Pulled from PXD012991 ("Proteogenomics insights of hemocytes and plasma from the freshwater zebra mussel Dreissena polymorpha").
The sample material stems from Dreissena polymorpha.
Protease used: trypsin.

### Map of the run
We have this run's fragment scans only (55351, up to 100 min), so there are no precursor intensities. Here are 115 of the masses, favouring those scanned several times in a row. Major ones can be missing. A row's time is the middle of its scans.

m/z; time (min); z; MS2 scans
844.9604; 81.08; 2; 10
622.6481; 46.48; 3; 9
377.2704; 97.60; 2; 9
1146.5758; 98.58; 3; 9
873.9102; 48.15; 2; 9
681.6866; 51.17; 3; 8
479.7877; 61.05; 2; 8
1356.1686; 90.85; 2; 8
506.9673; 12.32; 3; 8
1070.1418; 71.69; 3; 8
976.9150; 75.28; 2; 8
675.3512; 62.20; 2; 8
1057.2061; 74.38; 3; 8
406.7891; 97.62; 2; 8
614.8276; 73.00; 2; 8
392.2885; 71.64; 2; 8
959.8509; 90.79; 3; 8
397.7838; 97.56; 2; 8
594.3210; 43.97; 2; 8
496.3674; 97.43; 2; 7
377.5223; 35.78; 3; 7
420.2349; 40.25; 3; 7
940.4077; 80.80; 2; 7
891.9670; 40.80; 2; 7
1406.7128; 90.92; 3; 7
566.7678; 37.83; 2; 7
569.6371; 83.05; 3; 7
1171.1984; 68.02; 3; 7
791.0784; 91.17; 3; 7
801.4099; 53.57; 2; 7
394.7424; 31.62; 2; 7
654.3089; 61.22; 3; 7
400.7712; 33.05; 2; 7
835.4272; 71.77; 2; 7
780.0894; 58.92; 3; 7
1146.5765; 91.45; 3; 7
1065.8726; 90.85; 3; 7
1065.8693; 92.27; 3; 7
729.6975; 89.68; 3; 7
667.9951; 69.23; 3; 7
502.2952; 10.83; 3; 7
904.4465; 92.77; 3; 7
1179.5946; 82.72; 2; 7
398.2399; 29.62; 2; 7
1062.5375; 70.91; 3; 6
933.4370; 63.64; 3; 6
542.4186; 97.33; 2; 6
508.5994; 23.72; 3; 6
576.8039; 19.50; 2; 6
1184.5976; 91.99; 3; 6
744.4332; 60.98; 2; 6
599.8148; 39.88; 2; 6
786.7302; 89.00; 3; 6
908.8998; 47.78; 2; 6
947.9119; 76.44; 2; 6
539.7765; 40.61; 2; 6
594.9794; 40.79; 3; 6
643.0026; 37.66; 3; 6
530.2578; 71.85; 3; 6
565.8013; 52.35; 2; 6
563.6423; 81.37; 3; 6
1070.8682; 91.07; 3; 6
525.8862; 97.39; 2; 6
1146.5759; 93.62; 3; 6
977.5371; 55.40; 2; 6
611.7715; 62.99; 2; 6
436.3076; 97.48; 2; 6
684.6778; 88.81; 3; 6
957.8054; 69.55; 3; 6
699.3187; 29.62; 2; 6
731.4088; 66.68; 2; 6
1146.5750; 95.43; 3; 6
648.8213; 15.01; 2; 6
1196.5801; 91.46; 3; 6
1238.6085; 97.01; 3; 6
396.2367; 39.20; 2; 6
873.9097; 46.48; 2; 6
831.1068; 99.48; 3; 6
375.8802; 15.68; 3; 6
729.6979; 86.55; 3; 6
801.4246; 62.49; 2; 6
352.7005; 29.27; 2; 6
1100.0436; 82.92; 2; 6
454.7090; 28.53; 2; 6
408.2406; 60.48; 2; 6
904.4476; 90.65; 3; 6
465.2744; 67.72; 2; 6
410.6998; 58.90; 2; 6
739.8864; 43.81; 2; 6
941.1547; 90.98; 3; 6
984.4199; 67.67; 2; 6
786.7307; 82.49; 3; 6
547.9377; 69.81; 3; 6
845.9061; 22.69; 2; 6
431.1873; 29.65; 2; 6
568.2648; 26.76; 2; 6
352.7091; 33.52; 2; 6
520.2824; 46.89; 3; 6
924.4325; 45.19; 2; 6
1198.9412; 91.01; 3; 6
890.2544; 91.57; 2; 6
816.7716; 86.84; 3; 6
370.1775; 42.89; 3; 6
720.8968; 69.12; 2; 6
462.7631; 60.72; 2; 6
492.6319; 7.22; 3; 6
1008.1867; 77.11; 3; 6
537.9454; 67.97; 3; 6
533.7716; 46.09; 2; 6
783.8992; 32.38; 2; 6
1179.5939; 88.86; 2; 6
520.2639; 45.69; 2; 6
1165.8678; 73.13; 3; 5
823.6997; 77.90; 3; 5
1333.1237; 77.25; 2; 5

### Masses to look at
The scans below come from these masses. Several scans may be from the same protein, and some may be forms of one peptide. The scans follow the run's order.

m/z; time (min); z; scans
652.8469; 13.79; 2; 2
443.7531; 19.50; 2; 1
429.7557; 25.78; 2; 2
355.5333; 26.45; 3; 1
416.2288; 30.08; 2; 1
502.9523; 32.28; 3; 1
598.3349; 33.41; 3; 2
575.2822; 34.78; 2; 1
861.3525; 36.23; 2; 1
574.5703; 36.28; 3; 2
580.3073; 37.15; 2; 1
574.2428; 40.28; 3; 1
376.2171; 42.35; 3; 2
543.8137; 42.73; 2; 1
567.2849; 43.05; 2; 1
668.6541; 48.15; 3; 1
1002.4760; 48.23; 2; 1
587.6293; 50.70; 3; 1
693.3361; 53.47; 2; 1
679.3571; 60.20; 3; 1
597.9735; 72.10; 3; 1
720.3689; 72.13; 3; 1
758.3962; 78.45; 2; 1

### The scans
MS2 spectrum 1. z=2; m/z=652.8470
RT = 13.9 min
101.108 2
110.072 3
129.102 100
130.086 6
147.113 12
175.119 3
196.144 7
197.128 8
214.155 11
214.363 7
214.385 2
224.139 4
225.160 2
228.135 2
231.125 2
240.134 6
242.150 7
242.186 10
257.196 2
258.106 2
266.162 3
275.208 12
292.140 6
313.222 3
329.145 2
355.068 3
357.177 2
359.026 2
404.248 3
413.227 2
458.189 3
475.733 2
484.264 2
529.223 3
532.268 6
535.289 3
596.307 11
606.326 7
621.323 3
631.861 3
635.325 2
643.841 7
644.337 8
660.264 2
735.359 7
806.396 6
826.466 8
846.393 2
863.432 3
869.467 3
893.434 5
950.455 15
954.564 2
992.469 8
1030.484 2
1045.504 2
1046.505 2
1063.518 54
Fragment ions:
175.12 → y1
413.23 → y3
484.26 → y4
621.32 → y5
806.40 → y8
893.43 → y9
950.46 → y10
475.73 → y10 2+
1063.52 → y11
532.27 → y11 2+
242.15 → b2
1046.51 → y11-NH3
224.14 → b2-H2O
596.31 → b7-NH3
214.16 → a2
643.84 → parent-H2O 2+
644.34 → parent-NH3 2+
110.07 → imm(H)
Sequences that fit:
- QLLGSGGAHAHTR (almost certain, 99%)

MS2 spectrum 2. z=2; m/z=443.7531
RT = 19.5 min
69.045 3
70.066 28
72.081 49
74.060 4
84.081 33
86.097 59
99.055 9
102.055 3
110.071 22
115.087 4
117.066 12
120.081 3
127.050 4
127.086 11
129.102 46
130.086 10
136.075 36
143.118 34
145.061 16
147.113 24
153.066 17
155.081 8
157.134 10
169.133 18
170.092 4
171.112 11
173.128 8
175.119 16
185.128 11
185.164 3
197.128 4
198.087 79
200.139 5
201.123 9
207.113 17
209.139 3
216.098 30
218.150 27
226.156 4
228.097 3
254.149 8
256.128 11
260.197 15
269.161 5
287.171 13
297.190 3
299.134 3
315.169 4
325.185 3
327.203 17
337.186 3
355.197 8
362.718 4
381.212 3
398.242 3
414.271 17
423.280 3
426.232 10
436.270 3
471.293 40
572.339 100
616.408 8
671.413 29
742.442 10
Fragment ions:
147.11 → y1
218.15 → y2
414.27 → y4
471.29 → y5
572.34 → y6
671.41 → y7
742.44 → y8
145.06 → b2
216.10 → b3
315.17 → b4
129.10 → y1-H2O
130.09 → y1-NH3
200.14 → y2-H2O
201.12 → y2-NH3
327.20 → y7-H2O 2+
362.72 → y8-H2O 2+
127.05 → b2-H2O
198.09 → b3-H2O
117.07 → a2
287.17 → a4
127.09 → int. GP-CO
143.12 → int. AV-CO
155.08 → int. GP
169.13 → int. PV-CO
171.11 → int. AV
197.13 → int. PV
254.15 → int. GPV
256.13 → int. TGP
325.19 → int. GPVA
355.20 → int. VTGP
70.07 → imm(P)
72.08 → imm(V)
74.06 → imm(T)
84.08 → imm(K-NH3)
Sequences that fit:
- GSAVTGPVAK (almost certain, 99%)

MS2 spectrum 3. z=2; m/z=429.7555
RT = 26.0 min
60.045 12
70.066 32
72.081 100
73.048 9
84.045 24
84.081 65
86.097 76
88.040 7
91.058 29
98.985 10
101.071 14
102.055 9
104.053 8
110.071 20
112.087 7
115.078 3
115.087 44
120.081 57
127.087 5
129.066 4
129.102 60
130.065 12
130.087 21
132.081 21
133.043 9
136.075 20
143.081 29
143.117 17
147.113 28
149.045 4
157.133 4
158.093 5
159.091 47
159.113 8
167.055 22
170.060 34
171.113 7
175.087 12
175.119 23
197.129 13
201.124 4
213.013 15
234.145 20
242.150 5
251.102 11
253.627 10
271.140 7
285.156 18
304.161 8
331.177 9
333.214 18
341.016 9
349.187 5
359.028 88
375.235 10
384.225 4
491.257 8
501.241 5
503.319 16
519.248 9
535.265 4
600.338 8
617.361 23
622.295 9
Fragment ions:
147.11 → y1
234.15 → y2
333.21 → y3
503.32 → y5
617.36 → y6
143.08 → b2
242.15 → b3
129.10 → y1-H2O
130.09 → y1-NH3
600.34 → y6-NH3
115.09 → a2
271.14 → int. VNG
285.16 → int. AVN
384.23 → int. VNGI
60.05 → imm(S)
72.08 → imm(V)
84.08 → imm(K-NH3)
86.10 → imm(L/I)
Sequences that fit:
- AAVNGIVSK (almost certain, 99%)

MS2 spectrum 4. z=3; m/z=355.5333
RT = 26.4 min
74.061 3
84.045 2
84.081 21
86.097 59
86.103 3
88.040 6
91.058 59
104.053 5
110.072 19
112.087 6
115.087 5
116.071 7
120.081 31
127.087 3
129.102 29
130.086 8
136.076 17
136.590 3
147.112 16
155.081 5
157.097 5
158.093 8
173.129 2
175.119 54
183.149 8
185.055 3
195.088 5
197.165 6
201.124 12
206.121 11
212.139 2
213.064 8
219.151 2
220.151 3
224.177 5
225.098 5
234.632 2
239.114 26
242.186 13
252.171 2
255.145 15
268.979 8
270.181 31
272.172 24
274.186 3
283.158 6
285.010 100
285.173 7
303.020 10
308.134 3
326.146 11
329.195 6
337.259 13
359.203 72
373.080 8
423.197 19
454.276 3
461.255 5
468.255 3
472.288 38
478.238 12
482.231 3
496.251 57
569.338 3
Fragment ions:
175.12 → y1
272.17 → y2
136.59 → y2 2+
359.20 → y3
472.29 → y4
569.34 → y5
285.17 → y5 2+
239.11 → b2
326.15 → b3
496.25 → b5
158.09 → y1-NH3
255.15 → y2-NH3
454.28 → y4-H2O
308.13 → b3-H2O
478.24 → b5-H2O
74.06 → a1
468.26 → a5
127.09 → int. GP-CO
155.08 → int. GP
173.13 → int. SI-CO
201.12 → int. SI
225.10 → int. HS
86.10 → imm(L/I)
110.07 → imm(H)
112.09 → imm(R-NH3)
Sequences that fit:
- THSIGPISPR (almost certain, 99%)

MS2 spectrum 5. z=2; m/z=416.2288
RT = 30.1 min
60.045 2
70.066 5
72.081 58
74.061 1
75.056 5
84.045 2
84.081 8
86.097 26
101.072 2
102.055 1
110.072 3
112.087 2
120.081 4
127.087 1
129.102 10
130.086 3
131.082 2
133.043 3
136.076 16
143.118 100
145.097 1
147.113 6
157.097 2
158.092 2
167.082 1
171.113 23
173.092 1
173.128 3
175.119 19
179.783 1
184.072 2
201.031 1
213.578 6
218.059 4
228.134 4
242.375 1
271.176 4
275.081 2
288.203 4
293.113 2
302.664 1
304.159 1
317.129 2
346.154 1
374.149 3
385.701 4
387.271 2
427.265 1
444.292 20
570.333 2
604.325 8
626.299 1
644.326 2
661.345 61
Fragment ions:
175.12 → y1
288.20 → y2
387.27 → y3
444.29 → y4
604.33 → y5
302.66 → y5 2+
661.35 → y6
171.11 → b2
228.13 → b3
158.09 → y1-NH3
271.18 → y2-NH3
427.27 → y4-NH3
143.12 → a2
129.10 → int. VG-CO
157.10 → int. VG
218.06 → int. GC[+57.0215]
275.08 → int. GC[+57.0215]G
317.13 → int. VGC[+57.0215]
374.15 → int. VGC[+57.0215]G
72.08 → imm(V)
86.10 → imm(L/I)
112.09 → imm(R-NH3)
133.04 → imm(C(cam))
Sequences that fit:
- AVGC[+57.0215]GVLR (almost certain, 99%)

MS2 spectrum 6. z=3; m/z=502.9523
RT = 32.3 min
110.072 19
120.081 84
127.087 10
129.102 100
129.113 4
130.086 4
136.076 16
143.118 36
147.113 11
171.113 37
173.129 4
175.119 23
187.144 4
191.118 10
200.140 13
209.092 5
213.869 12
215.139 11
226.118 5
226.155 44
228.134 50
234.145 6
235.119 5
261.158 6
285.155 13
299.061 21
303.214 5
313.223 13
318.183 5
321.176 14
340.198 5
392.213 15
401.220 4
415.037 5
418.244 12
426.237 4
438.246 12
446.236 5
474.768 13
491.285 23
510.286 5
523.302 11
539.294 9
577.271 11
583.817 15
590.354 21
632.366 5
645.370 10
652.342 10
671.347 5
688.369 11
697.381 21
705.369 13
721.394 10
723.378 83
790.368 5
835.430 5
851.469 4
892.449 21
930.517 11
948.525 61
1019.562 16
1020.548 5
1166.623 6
Fragment ions:
147.11 → y1
191.12 → y3 2+
438.25 → y4
539.29 → y5
723.38 → y7
851.47 → y8
426.24 → y8 2+
948.53 → y9
474.77 → y9 2+
1019.56 → y10
510.29 → y10 2+
1166.62 → y11
583.82 → y11 2+
697.38 → y14 2+
171.11 → b2
228.13 → b3
129.10 → y1-H2O
130.09 → y1-NH3
705.37 → y7-H2O
930.52 → y9-H2O
688.37 → y14-H2O 2+
143.12 → a2
200.14 → a3
226.16 → int. PK
235.12 → int. PH
261.16 → int. IF
318.18 → int. GIF
577.27 → int. PSTGPH
110.07 → imm(H)
120.08 → imm(F)
Sequences that fit:
- LGGIFAPKPSTGPHK (almost certain, 99%)

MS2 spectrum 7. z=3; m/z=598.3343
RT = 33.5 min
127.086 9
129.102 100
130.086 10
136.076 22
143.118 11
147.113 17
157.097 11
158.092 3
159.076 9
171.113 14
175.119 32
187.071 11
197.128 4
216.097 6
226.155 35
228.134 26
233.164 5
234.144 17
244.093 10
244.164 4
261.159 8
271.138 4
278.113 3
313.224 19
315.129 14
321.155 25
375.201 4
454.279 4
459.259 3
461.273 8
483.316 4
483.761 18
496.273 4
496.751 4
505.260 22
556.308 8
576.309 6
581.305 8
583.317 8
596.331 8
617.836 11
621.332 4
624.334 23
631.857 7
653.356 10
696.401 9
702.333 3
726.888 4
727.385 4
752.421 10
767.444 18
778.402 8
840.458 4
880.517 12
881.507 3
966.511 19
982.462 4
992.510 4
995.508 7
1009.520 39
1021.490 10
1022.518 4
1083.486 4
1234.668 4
Fragment ions:
175.12 → y1
966.51 → y9
483.76 → y9 2+
1234.67 → y11
617.84 → y11 2+
653.36 → y12 2+
726.89 → y13 2+
840.46 → y16 2+
171.11 → b2
228.13 → b3
158.09 → y1-NH3
576.31 → b12-H2O 2+
143.12 → a2
375.20 → int. GGIF
727.39 → y13 2+ 13C
Sequences that fit:
- LGGIFAPK[+43.0058]PSTGPHKSR (less likely, 35%)
- LGGIFAPKPSTGPHK[+43.0058]SR (less likely, 30%)
- something unlisted (less likely, 35%)
The fragments leave the site open.

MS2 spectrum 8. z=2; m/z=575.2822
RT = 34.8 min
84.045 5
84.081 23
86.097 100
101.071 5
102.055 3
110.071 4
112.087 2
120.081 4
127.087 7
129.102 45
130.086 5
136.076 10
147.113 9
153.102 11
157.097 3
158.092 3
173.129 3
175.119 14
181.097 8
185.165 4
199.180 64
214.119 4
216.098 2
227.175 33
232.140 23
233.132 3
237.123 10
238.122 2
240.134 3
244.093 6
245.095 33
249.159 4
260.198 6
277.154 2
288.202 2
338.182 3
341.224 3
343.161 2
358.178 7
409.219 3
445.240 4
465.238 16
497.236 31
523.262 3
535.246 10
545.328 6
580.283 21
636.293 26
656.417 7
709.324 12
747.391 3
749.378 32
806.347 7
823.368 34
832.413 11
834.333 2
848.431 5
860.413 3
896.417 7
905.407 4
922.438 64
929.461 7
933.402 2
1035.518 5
Fragment ions:
175.12 → y1
232.14 → y2
535.25 → y5
636.29 → y6
749.38 → y7
896.42 → y8
497.24 → y9 2+
157.10 → b2
158.09 → y1-NH3
832.41 → y8-CH4SO
465.24 → y9-CH4SO 2+
129.10 → a2
358.18 → int. PM[+15.9949]I
86.10 → imm(L/I)
112.09 → imm(R-NH3)
Sequences that fit:
- GVPM[+15.9949]ITTSDGR (almost certain, 99%)

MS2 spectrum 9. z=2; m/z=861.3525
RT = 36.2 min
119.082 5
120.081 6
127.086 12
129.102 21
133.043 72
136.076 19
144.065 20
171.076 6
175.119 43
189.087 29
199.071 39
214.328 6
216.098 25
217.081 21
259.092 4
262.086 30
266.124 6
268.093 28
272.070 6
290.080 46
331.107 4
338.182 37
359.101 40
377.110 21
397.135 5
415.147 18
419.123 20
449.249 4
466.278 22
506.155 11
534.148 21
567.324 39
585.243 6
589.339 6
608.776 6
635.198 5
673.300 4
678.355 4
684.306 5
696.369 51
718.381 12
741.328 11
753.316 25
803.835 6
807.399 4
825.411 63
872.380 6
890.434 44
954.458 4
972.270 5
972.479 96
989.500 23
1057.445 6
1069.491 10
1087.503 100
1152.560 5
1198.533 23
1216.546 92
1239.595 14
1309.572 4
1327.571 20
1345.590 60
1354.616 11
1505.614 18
Fragment ions:
175.12 → y1
338.18 → y2
466.28 → y3
567.32 → y4
696.37 → y5
825.41 → y6
972.48 → y7
1087.50 → y8
1216.55 → y9
608.78 → y9 2+
1345.59 → y10
673.30 → y10 2+
1505.61 → y11
753.32 → y11 2+
803.84 → y12 2+
217.08 → b2
377.11 → b3
506.16 → b4
635.20 → b5
449.25 → y3-NH3
678.36 → y5-H2O
807.40 → y6-H2O
954.46 → y7-H2O
1069.49 → y8-H2O
1198.53 → y9-H2O
1327.57 → y10-H2O
199.07 → b2-H2O
359.10 → b3-H2O
189.09 → a2
259.09 → int. EE
262.09 → int. TC[+57.0215]
272.07 → int. C[+57.0215]E-H2O
290.08 → int. C[+57.0215]E
419.12 → int. C[+57.0215]EE
534.15 → int. C[+57.0215]EED
120.08 → imm(F)
133.04 → imm(C(cam))
136.08 → imm(Y)
Sequences that fit:
- DTC[+57.0215]EEDFEETKYR (almost certain, 99%)

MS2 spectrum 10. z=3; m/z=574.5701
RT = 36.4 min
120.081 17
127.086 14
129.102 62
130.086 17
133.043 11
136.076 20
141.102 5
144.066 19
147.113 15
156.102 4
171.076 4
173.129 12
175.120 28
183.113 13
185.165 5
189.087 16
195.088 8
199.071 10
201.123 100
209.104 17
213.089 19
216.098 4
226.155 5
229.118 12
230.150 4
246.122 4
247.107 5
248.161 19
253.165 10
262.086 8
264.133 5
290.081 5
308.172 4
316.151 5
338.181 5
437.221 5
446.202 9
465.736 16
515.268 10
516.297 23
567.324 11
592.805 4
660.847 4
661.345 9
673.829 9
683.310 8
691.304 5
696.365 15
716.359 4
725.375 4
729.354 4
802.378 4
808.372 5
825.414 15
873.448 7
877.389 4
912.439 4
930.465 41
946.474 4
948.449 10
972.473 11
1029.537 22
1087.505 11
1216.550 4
The same neutral mass as scan 9, at another charge and at about the same time. The peaks in common include scan 9's y1, y2, y4, y5, y6, y7, y8 and y9.
Fragment ions:
175.12 → y1
338.18 → y2
567.32 → y4
696.37 → y5
825.41 → y6
972.47 → y7
1087.51 → y8
1216.55 → y9
808.37 → y6-NH3
199.07 → b2-H2O
189.09 → a2
120.08 → imm(F)
133.04 → imm(C(cam))
136.08 → imm(Y)
Sequences that fit:
- DTC[+57.0215]EEDFEETKYR (almost certain, 99%)

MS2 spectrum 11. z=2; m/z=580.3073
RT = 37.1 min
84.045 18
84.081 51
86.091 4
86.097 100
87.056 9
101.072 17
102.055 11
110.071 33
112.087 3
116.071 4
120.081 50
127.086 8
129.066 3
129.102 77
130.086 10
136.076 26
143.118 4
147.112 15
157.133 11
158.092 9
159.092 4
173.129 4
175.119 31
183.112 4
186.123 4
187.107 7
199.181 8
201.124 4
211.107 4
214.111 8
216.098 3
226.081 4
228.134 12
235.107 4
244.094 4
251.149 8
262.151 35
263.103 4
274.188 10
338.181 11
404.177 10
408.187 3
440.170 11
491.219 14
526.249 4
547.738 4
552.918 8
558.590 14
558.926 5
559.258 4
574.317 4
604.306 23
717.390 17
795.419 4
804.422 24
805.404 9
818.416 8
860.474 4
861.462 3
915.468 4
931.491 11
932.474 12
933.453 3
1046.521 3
Fragment ions:
175.12 → y1
262.15 → y2
491.22 → y4
604.31 → y5
717.39 → y6
804.42 → y7
932.47 → y8
1046.52 → y9
228.13 → b2
158.09 → y1-NH3
211.11 → b2-NH3
338.18 → b3-H2O
84.05 → imm(Q-NH3)
86.10 → imm(L/I)
87.06 → imm(N)
101.07 → imm(Q)
112.09 → imm(R-NH3)
Sequences that fit:
- INQSLLNDSR (almost certain, 99%)

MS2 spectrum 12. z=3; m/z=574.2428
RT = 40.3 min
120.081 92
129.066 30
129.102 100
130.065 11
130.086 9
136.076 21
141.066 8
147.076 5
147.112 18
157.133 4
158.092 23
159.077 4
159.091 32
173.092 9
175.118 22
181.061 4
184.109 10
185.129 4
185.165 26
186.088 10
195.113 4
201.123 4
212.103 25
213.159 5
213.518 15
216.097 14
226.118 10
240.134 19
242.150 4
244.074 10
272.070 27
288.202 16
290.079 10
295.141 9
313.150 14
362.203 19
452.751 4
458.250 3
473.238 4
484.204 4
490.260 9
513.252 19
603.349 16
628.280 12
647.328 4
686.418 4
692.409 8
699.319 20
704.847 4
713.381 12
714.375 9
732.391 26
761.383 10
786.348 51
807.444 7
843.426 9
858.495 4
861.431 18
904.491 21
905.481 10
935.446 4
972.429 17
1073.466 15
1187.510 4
Fragment ions:
175.12 → y1
513.25 → y4
628.28 → y5
699.32 → y6
786.35 → y7
972.43 → y8
1073.47 → y9
1187.51 → y10
290.08 → b2
158.09 → y1-NH3
272.07 → b2-H2O
295.14 → int. PNT-H2O
313.15 → int. PNT
120.08 → imm(F)
159.09 → imm(W)
Sequences that fit:
- EC[+57.0215]FPNTWSADNSHR (almost certain, 99%)
Apparently also in the isolation window: LVKEENFEELQSGAK [z=3] - y1 147.11, b2 213.16, y4 362.20, y5 490.26, y6 603.35, b6 713.38, y7 732.39, y8 861.43

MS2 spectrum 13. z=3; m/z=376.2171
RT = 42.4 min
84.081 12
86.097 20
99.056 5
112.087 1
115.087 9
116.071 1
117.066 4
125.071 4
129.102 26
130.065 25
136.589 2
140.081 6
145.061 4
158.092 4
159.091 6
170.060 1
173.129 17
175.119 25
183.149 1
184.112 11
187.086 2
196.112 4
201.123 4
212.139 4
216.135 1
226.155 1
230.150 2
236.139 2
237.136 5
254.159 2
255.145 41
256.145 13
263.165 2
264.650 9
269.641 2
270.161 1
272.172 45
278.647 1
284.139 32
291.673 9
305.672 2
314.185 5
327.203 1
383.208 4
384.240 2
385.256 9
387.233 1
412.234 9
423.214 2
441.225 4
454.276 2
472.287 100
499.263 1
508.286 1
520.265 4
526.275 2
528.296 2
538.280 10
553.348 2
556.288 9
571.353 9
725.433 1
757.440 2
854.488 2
Fragment ions:
175.12 → y1
272.17 → y2
136.59 → y2 2+
385.26 → y3
472.29 → y4
571.35 → y5
757.44 → y6
854.49 → y7
145.06 → b2
556.29 → b5
278.65 → b5 2+
158.09 → y1-NH3
254.16 → y2-H2O
454.28 → y4-H2O
553.35 → y5-H2O
255.15 → b3-H2O
538.28 → b5-H2O
269.64 → b5-H2O 2+
117.07 → a2
528.30 → a5
173.13 → int. SL-CO
201.12 → int. SL
216.14 → int. SK
226.16 → int. KP
256.15 → int. PW-CO
284.14 → int. PW
383.21 → int. PWV
412.23 → int. KPW
499.26 → int. SKPW
84.08 → imm(K-NH3)
86.10 → imm(L/I)
112.09 → imm(R-NH3)
159.09 → imm(W)
Sequences that fit:
- GSKPWVSLPR (almost certain, 99%)

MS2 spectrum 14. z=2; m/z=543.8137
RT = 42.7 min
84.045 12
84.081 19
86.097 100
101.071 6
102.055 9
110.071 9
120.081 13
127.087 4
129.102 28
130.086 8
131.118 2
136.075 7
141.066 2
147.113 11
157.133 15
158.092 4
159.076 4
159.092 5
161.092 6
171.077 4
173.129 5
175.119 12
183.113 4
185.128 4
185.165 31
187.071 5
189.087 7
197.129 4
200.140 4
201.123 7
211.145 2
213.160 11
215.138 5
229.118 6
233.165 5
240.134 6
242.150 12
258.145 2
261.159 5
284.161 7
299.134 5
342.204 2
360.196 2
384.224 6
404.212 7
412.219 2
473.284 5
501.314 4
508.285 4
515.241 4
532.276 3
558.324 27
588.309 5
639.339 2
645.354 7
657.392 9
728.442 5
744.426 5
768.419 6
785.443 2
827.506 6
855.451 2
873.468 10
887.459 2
Fragment ions:
147.11 → y1
558.32 → y5
657.39 → y6
785.44 → y7
189.09 → b2
129.10 → y1-H2O
130.09 → y1-NH3
768.42 → y7-NH3
384.22 → y7-H2O 2+
171.08 → b2-H2O
284.16 → b3-H2O
412.22 → b4-H2O
161.09 → a2
299.13 → int. PSN
84.05 → imm(Q-NH3)
84.08 → imm(K-NH3)
86.10 → imm(L/I)
101.07 → imm(Q)
Sequences that fit:
- TSLQVPSNIK (almost certain, 99%)

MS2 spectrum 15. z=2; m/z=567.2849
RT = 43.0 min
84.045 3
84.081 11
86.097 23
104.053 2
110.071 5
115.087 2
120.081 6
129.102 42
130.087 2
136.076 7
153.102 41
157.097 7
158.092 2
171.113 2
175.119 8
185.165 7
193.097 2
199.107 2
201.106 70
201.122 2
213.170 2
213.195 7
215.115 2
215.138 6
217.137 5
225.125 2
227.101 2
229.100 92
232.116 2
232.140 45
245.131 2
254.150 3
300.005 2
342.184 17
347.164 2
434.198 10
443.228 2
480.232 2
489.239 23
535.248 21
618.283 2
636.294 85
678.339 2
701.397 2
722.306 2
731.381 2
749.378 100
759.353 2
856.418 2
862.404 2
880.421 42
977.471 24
Against scan 8, this peptide measures about 15.99 Da lighter. Recurring here: scan 8's b2, y1, y2, y5, y6 and y7. Moved by the same mass, divided by the ion's charge: that scan's y8 to 880.42, y9 2+ to 489.24.
Fragment ions:
175.12 → y1
232.14 → y2
347.16 → y3
434.20 → y4
535.25 → y5
636.29 → y6
749.38 → y7
880.42 → y8
977.47 → y9
489.24 → y9 2+
157.10 → b2
254.15 → b3
158.09 → y1-NH3
215.12 → y2-NH3
618.28 → y6-H2O
862.40 → y8-H2O
480.23 → y9-H2O 2+
129.10 → a2
201.11 → int. PM-CO
215.14 → int. IT
217.14 → int. MI-CO
229.10 → int. PM
245.13 → int. MI
342.18 → int. PMI
86.10 → imm(L/I)
104.05 → imm(M)
Sequences that fit:
- GVPMITTSDGR (almost certain, 99%)

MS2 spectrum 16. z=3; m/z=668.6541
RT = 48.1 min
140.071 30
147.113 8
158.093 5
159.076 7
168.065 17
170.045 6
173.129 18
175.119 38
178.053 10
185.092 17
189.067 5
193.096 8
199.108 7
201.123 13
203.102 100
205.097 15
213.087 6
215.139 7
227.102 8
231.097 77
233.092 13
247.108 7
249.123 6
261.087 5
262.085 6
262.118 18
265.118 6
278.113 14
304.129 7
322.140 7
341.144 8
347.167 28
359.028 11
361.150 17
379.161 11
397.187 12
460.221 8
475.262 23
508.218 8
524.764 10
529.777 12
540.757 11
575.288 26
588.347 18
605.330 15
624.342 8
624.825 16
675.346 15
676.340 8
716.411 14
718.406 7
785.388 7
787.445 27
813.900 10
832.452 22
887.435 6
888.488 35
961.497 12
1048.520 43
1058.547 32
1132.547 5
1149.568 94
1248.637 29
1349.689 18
Fragment ions:
175.12 → y1
347.17 → y3
475.26 → y4
588.35 → y5
716.41 → y6
787.45 → y7
888.49 → y8
1048.52 → y9
524.76 → y9 2+
1149.57 → y10
575.29 → y10 2+
1248.64 → y11
624.83 → y11 2+
1349.69 → y12
675.35 → y12 2+
785.39 → y14 2+
813.90 → y15 2+
887.44 → y16 2+
231.10 → b2
158.09 → y1-NH3
1132.55 → y10-NH3
213.09 → b2-H2O
203.10 → a2
173.13 → int. TV-CO
201.12 → int. TV
205.10 → int. FG
247.11 → int. YT-H2O
262.09 → int. TC[+57.0215]
262.12 → int. FGG
265.12 → int. YT
278.11 → int. GGY
304.13 → int. GYT-H2O
322.14 → int. GYT
379.16 → int. GGYT
Sequences that fit:
- TEFGGYTVTC[+57.0215]TAQLKGDR (almost certain, 99%)

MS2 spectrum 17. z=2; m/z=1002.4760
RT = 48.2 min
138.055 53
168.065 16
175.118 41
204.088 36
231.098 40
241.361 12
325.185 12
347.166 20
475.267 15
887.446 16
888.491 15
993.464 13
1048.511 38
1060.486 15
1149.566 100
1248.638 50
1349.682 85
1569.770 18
The same neutral mass as scan 16, at another charge and at about the same time. Shared peaks include that scan's y1, y3, y4, y8, y9, y10, y11 and y12.
Fragment ions:
175.12 → y1
347.17 → y3
475.27 → y4
888.49 → y8
1048.51 → y9
1149.57 → y10
1248.64 → y11
1349.68 → y12
1569.77 → y14
231.10 → b2
993.46 → parent-H2O 2+
Sequences that fit:
- TEFGGYTVTC[+57.0215]TAQLKGDR (almost certain, 99%)

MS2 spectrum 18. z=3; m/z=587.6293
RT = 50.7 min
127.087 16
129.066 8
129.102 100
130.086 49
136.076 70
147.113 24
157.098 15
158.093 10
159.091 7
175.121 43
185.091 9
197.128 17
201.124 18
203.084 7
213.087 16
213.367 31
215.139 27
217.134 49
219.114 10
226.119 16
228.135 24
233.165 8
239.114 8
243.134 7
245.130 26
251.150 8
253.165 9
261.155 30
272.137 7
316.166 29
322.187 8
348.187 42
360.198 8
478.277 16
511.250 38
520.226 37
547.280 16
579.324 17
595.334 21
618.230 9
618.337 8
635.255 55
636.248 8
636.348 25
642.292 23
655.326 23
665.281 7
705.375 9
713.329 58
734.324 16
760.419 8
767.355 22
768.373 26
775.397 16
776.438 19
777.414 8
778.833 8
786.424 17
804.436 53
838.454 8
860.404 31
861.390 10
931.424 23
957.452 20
Fragment ions:
147.11 → y1
261.16 → y2
348.19 → y3
511.25 → y4
642.29 → y5
713.33 → y6
860.40 → y7
957.45 → y8
228.14 → b2
478.28 → b4
579.32 → b5
636.35 → b6
804.44 → b8
129.10 → y1-H2O
130.09 → y1-NH3
618.34 → b6-H2O
786.42 → b8-H2O
776.44 → a8
226.12 → int. GPA
316.17 → int. APF
136.08 → imm(Y)
Sequences that fit:
- VQIHTGPAPFAMYSNK (almost certain, 99%)

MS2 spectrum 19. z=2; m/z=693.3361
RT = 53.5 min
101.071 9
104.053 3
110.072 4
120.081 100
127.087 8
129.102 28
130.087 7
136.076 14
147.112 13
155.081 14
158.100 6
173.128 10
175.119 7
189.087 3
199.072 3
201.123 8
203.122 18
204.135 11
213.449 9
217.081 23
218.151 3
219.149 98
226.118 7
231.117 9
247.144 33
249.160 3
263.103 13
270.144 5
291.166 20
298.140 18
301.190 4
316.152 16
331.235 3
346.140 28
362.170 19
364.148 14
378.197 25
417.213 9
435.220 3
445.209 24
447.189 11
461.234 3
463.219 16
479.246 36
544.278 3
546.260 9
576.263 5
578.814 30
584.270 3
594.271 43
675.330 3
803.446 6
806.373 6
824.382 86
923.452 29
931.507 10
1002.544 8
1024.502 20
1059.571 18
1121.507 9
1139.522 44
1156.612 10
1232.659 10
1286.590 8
Fragment ions:
147.11 → y1
204.14 → y2
291.17 → y3
378.20 → y4
479.25 → y5
594.27 → y6
824.38 → y8
923.45 → y9
1024.50 → y10
1139.52 → y11
1286.59 → y12
247.14 → b2
362.17 → b3
463.22 → b4
129.10 → y1-H2O
130.09 → y1-NH3
461.23 → y5-H2O
576.26 → y6-H2O
806.37 → y8-H2O
1121.51 → y11-H2O
445.21 → b4-H2O
544.28 → b5-H2O
219.15 → a2
173.13 → int. TV-CO
189.09 → int. TS
199.07 → int. DT-H2O
201.12 → int. TV
217.08 → int. DT
263.10 → int. FD
298.14 → int. DTV-H2O
316.15 → int. DTV
346.14 → int. MVD
364.15 → int. FDT
447.19 → int. DTVM
104.05 → imm(M)
120.08 → imm(F)
Sequences that fit:
- VFDTVMVDTSSGK (almost certain, 99%)
Apparently also in the isolation window: MVPGAGATEIELAK [z=2] - y2 218.15, b2 231.12, y3 331.24, y7 803.45, y9 931.51, y10 1002.54, y11 1059.57

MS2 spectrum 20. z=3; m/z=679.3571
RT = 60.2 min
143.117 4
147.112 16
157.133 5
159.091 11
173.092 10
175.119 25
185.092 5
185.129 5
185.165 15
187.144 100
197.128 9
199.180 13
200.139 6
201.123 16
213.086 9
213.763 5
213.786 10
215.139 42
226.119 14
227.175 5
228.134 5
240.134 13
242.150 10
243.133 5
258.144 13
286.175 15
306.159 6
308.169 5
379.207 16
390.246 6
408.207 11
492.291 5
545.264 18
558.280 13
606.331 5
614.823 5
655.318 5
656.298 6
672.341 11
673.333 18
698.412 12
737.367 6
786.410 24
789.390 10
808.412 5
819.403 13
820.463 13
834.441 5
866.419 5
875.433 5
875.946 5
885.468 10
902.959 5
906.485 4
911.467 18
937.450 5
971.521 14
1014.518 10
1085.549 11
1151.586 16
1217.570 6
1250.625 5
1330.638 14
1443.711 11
Fragment ions:
147.11 → y1
408.21 → y4
545.26 → y5
673.33 → y6
786.41 → y7
885.47 → y8
1014.52 → y9
1085.55 → y10
1330.64 → y12
1443.71 → y13
819.40 → y15 2+
875.95 → y16 2+
911.47 → y17 2+
215.14 → b2
286.18 → b3
820.46 → b8
1151.59 → b11
655.32 → y6-H2O
656.30 → y6-NH3
902.96 → y17-NH3 2+
197.13 → b2-H2O
187.14 → a2
157.13 → int. LA-CO
185.13 → int. LA
200.14 → int. LN-CO
228.13 → int. LN
242.15 → int. LQ
308.17 → int. IGH
379.21 → int. LQH
Sequences that fit:
- TLAIGHLNMAEVLQHSSSK (almost certain, 99%)

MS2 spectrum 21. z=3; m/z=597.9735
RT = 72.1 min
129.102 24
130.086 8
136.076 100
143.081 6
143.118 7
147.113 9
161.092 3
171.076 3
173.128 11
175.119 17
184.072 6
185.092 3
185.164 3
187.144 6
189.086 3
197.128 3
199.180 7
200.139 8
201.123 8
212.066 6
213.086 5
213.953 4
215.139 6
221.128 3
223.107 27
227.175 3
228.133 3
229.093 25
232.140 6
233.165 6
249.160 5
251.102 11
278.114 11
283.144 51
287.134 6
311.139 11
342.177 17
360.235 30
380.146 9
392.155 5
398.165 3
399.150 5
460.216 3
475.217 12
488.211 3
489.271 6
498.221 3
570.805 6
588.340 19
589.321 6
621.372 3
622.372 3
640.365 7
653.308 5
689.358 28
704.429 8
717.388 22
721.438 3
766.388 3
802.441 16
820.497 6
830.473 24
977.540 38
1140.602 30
Fragment ions:
175.12 → y1
232.14 → y2
360.24 → y3
588.34 → y5
717.39 → y6
830.47 → y7
977.54 → y8
489.27 → y8 2+
1140.60 → y9
570.81 → y9 2+
311.14 → b2
283.14 → a2
200.14 → int. NL-CO
228.13 → int. NL
229.09 → int. NN
278.11 → int. YN
342.18 → int. NNL
392.16 → int. YNN
136.08 → imm(Y)
Sequences that fit:
- FYNNLYFLELDKGR (almost certain, 99%)

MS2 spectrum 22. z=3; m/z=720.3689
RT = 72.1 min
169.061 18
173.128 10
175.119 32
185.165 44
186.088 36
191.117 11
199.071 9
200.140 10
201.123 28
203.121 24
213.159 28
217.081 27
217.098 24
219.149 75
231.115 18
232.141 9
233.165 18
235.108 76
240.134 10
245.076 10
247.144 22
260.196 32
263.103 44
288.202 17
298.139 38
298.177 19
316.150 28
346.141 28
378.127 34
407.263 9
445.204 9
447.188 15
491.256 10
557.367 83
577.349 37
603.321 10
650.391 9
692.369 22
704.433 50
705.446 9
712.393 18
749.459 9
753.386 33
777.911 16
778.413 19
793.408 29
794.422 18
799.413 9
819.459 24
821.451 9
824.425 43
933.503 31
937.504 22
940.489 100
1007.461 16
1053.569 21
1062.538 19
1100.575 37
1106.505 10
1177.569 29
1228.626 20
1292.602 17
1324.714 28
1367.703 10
Fragment ions:
175.12 → y1
577.35 → y5
692.37 → y6
793.41 → y7
940.49 → y8
1053.57 → y9
186.09 → b2
1007.46 → b9
1106.51 → b10
169.06 → b2-NH3
Sequences that fit:
- GQVDSYDKNVIFTDAFIAR (highly likely, 90%)

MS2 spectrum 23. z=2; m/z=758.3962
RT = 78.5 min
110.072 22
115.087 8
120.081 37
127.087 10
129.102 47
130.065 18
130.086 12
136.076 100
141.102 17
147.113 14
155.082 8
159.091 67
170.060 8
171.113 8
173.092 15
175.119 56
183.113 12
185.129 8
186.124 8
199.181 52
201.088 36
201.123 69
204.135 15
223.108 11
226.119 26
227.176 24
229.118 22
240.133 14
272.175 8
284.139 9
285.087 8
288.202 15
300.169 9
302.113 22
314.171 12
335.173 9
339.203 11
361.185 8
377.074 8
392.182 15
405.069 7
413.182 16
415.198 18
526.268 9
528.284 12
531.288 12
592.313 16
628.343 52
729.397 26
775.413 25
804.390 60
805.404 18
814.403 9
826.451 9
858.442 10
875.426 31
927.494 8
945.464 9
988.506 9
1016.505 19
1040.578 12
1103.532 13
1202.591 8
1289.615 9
Fragment ions:
147.11 → y1
204.14 → y2
335.17 → y3
592.31 → y6
804.39 → y8
875.43 → y9
988.51 → y10
1103.53 → y11
1289.62 → y12
227.18 → b2
528.28 → b4
129.10 → y1-H2O
130.09 → y1-NH3
186.12 → y2-H2O
199.18 → a2
415.20 → int. IWD
159.09 → imm(W)
Sequences that fit:
- IIWDIAPDSGLMGK (almost certain, 99%)

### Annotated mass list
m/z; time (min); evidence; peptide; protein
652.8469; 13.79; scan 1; QLLGSGGAHAHTR; Uncharacterized protein (A0A9D4I6R0)
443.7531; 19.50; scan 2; GSAVTGPVAK; Large ribosomal subunit protein uL14 (A0A9D4C1P8)
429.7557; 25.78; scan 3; AAVNGIVSK; Phosphofurin acidic cluster sorting protein 2 (A0A9D4QWE5)
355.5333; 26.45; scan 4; THSIGPISPR; Bleomycin hydrolase (A0A9D4ND52)
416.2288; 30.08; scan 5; AVGC[+57.0215]GVLR; Uncharacterized protein (A0A9D4GNJ1)
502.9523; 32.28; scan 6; LGGIFAPKPSTGPHK; 40S ribosomal protein S4 (A0A9D4HLY9)
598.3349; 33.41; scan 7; LGGIFAPK[+43.0058]PSTGPHKSR (only a guess); 40S ribosomal protein S4 (A0A9D4HLY9), if the peptide is right
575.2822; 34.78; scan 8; GVPM[+15.9949]ITTSDGR; 40S ribosomal protein S4 (A0A9D4HLY9)
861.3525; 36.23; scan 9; DTC[+57.0215]EEDFEETKYR; Uncharacterized protein (A0A9D4GNJ1)
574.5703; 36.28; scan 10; DTC[+57.0215]EEDFEETKYR; Uncharacterized protein (A0A9D4GNJ1)
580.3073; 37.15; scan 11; INQSLLNDSR; Uncharacterized protein (A0A9D4I6R0)
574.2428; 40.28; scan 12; EC[+57.0215]FPNTWSADNSHR; Bleomycin hydrolase (A0A9D4ND52)
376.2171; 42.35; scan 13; GSKPWVSLPR; 40S ribosomal protein S4 (A0A9D4HLY9)
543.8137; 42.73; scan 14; TSLQVPSNIK; Uncharacterized protein (A0A9D4I6R0)
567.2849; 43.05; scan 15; GVPMITTSDGR; 40S ribosomal protein S4 (A0A9D4HLY9)
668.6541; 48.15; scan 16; TEFGGYTVTC[+57.0215]TAQLKGDR; Uncharacterized protein (A0A9D4I6R0)
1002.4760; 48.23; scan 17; TEFGGYTVTC[+57.0215]TAQLKGDR; Uncharacterized protein (A0A9D4I6R0)
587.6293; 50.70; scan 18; VQIHTGPAPFAMYSNK; Uncharacterized protein (A0A9D4I6R0)
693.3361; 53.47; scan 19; VFDTVMVDTSSGK; 40S ribosomal protein S4 (A0A9D4HLY9)
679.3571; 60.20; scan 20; TLAIGHLNMAEVLQHSSSK; Phosphofurin acidic cluster sorting protein 2 (A0A9D4QWE5)
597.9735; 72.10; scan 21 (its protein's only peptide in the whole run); FYNNLYFLELDKGR; Kelch domain containing 4 (A0A9D4BP30) (rests on one peptide)
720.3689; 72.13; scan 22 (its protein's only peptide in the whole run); GQVDSYDKNVIFTDAFIAR; E3 UFM1-protein ligase 1-like N-terminal domain-containing protein (A0A9D4D2E4) (rests on one peptide)
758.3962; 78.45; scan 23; IIWDIAPDSGLMGK; Isochorismatase-like domain-containing protein (A0A9D4MGT2)

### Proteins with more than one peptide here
- Scans 1, 11, 14, 16, 17 and 18: 5 peptides of Uncharacterized protein (DPMN_186676, A0A9D4I6R0). These scans cover residues 149-158, 173-188, 213-222, 350-367 and 795-807 of its 932 residues.
- Scans 3 and 20: 2 peptides of Phosphofurin acidic cluster sorting protein 2 (DPMN_088448, A0A9D4QWE5). These scans cover residues 143-161 and 505-513 of its 879 residues.
- Scans 4 and 12: 2 peptides of Bleomycin hydrolase (DPMN_015176, A0A9D4ND52). These scans cover residues 163-176 and 253-262 of its 467 residues.
- Scans 5, 9 and 10: 2 peptides of Uncharacterized protein (DPMN_121836, A0A9D4GNJ1). These scans cover residues 316-323 and 344-356 of its 442 residues.
- Scans 6, 8, 13, 15 and 19: 4 peptides of 40S ribosomal protein S4 (DPMN_049234, A0A9D4HLY9). These scans cover residues 24-38, 136-146, 157-169 and 232-241 of its 262 residues. Scan 7 may belong here too.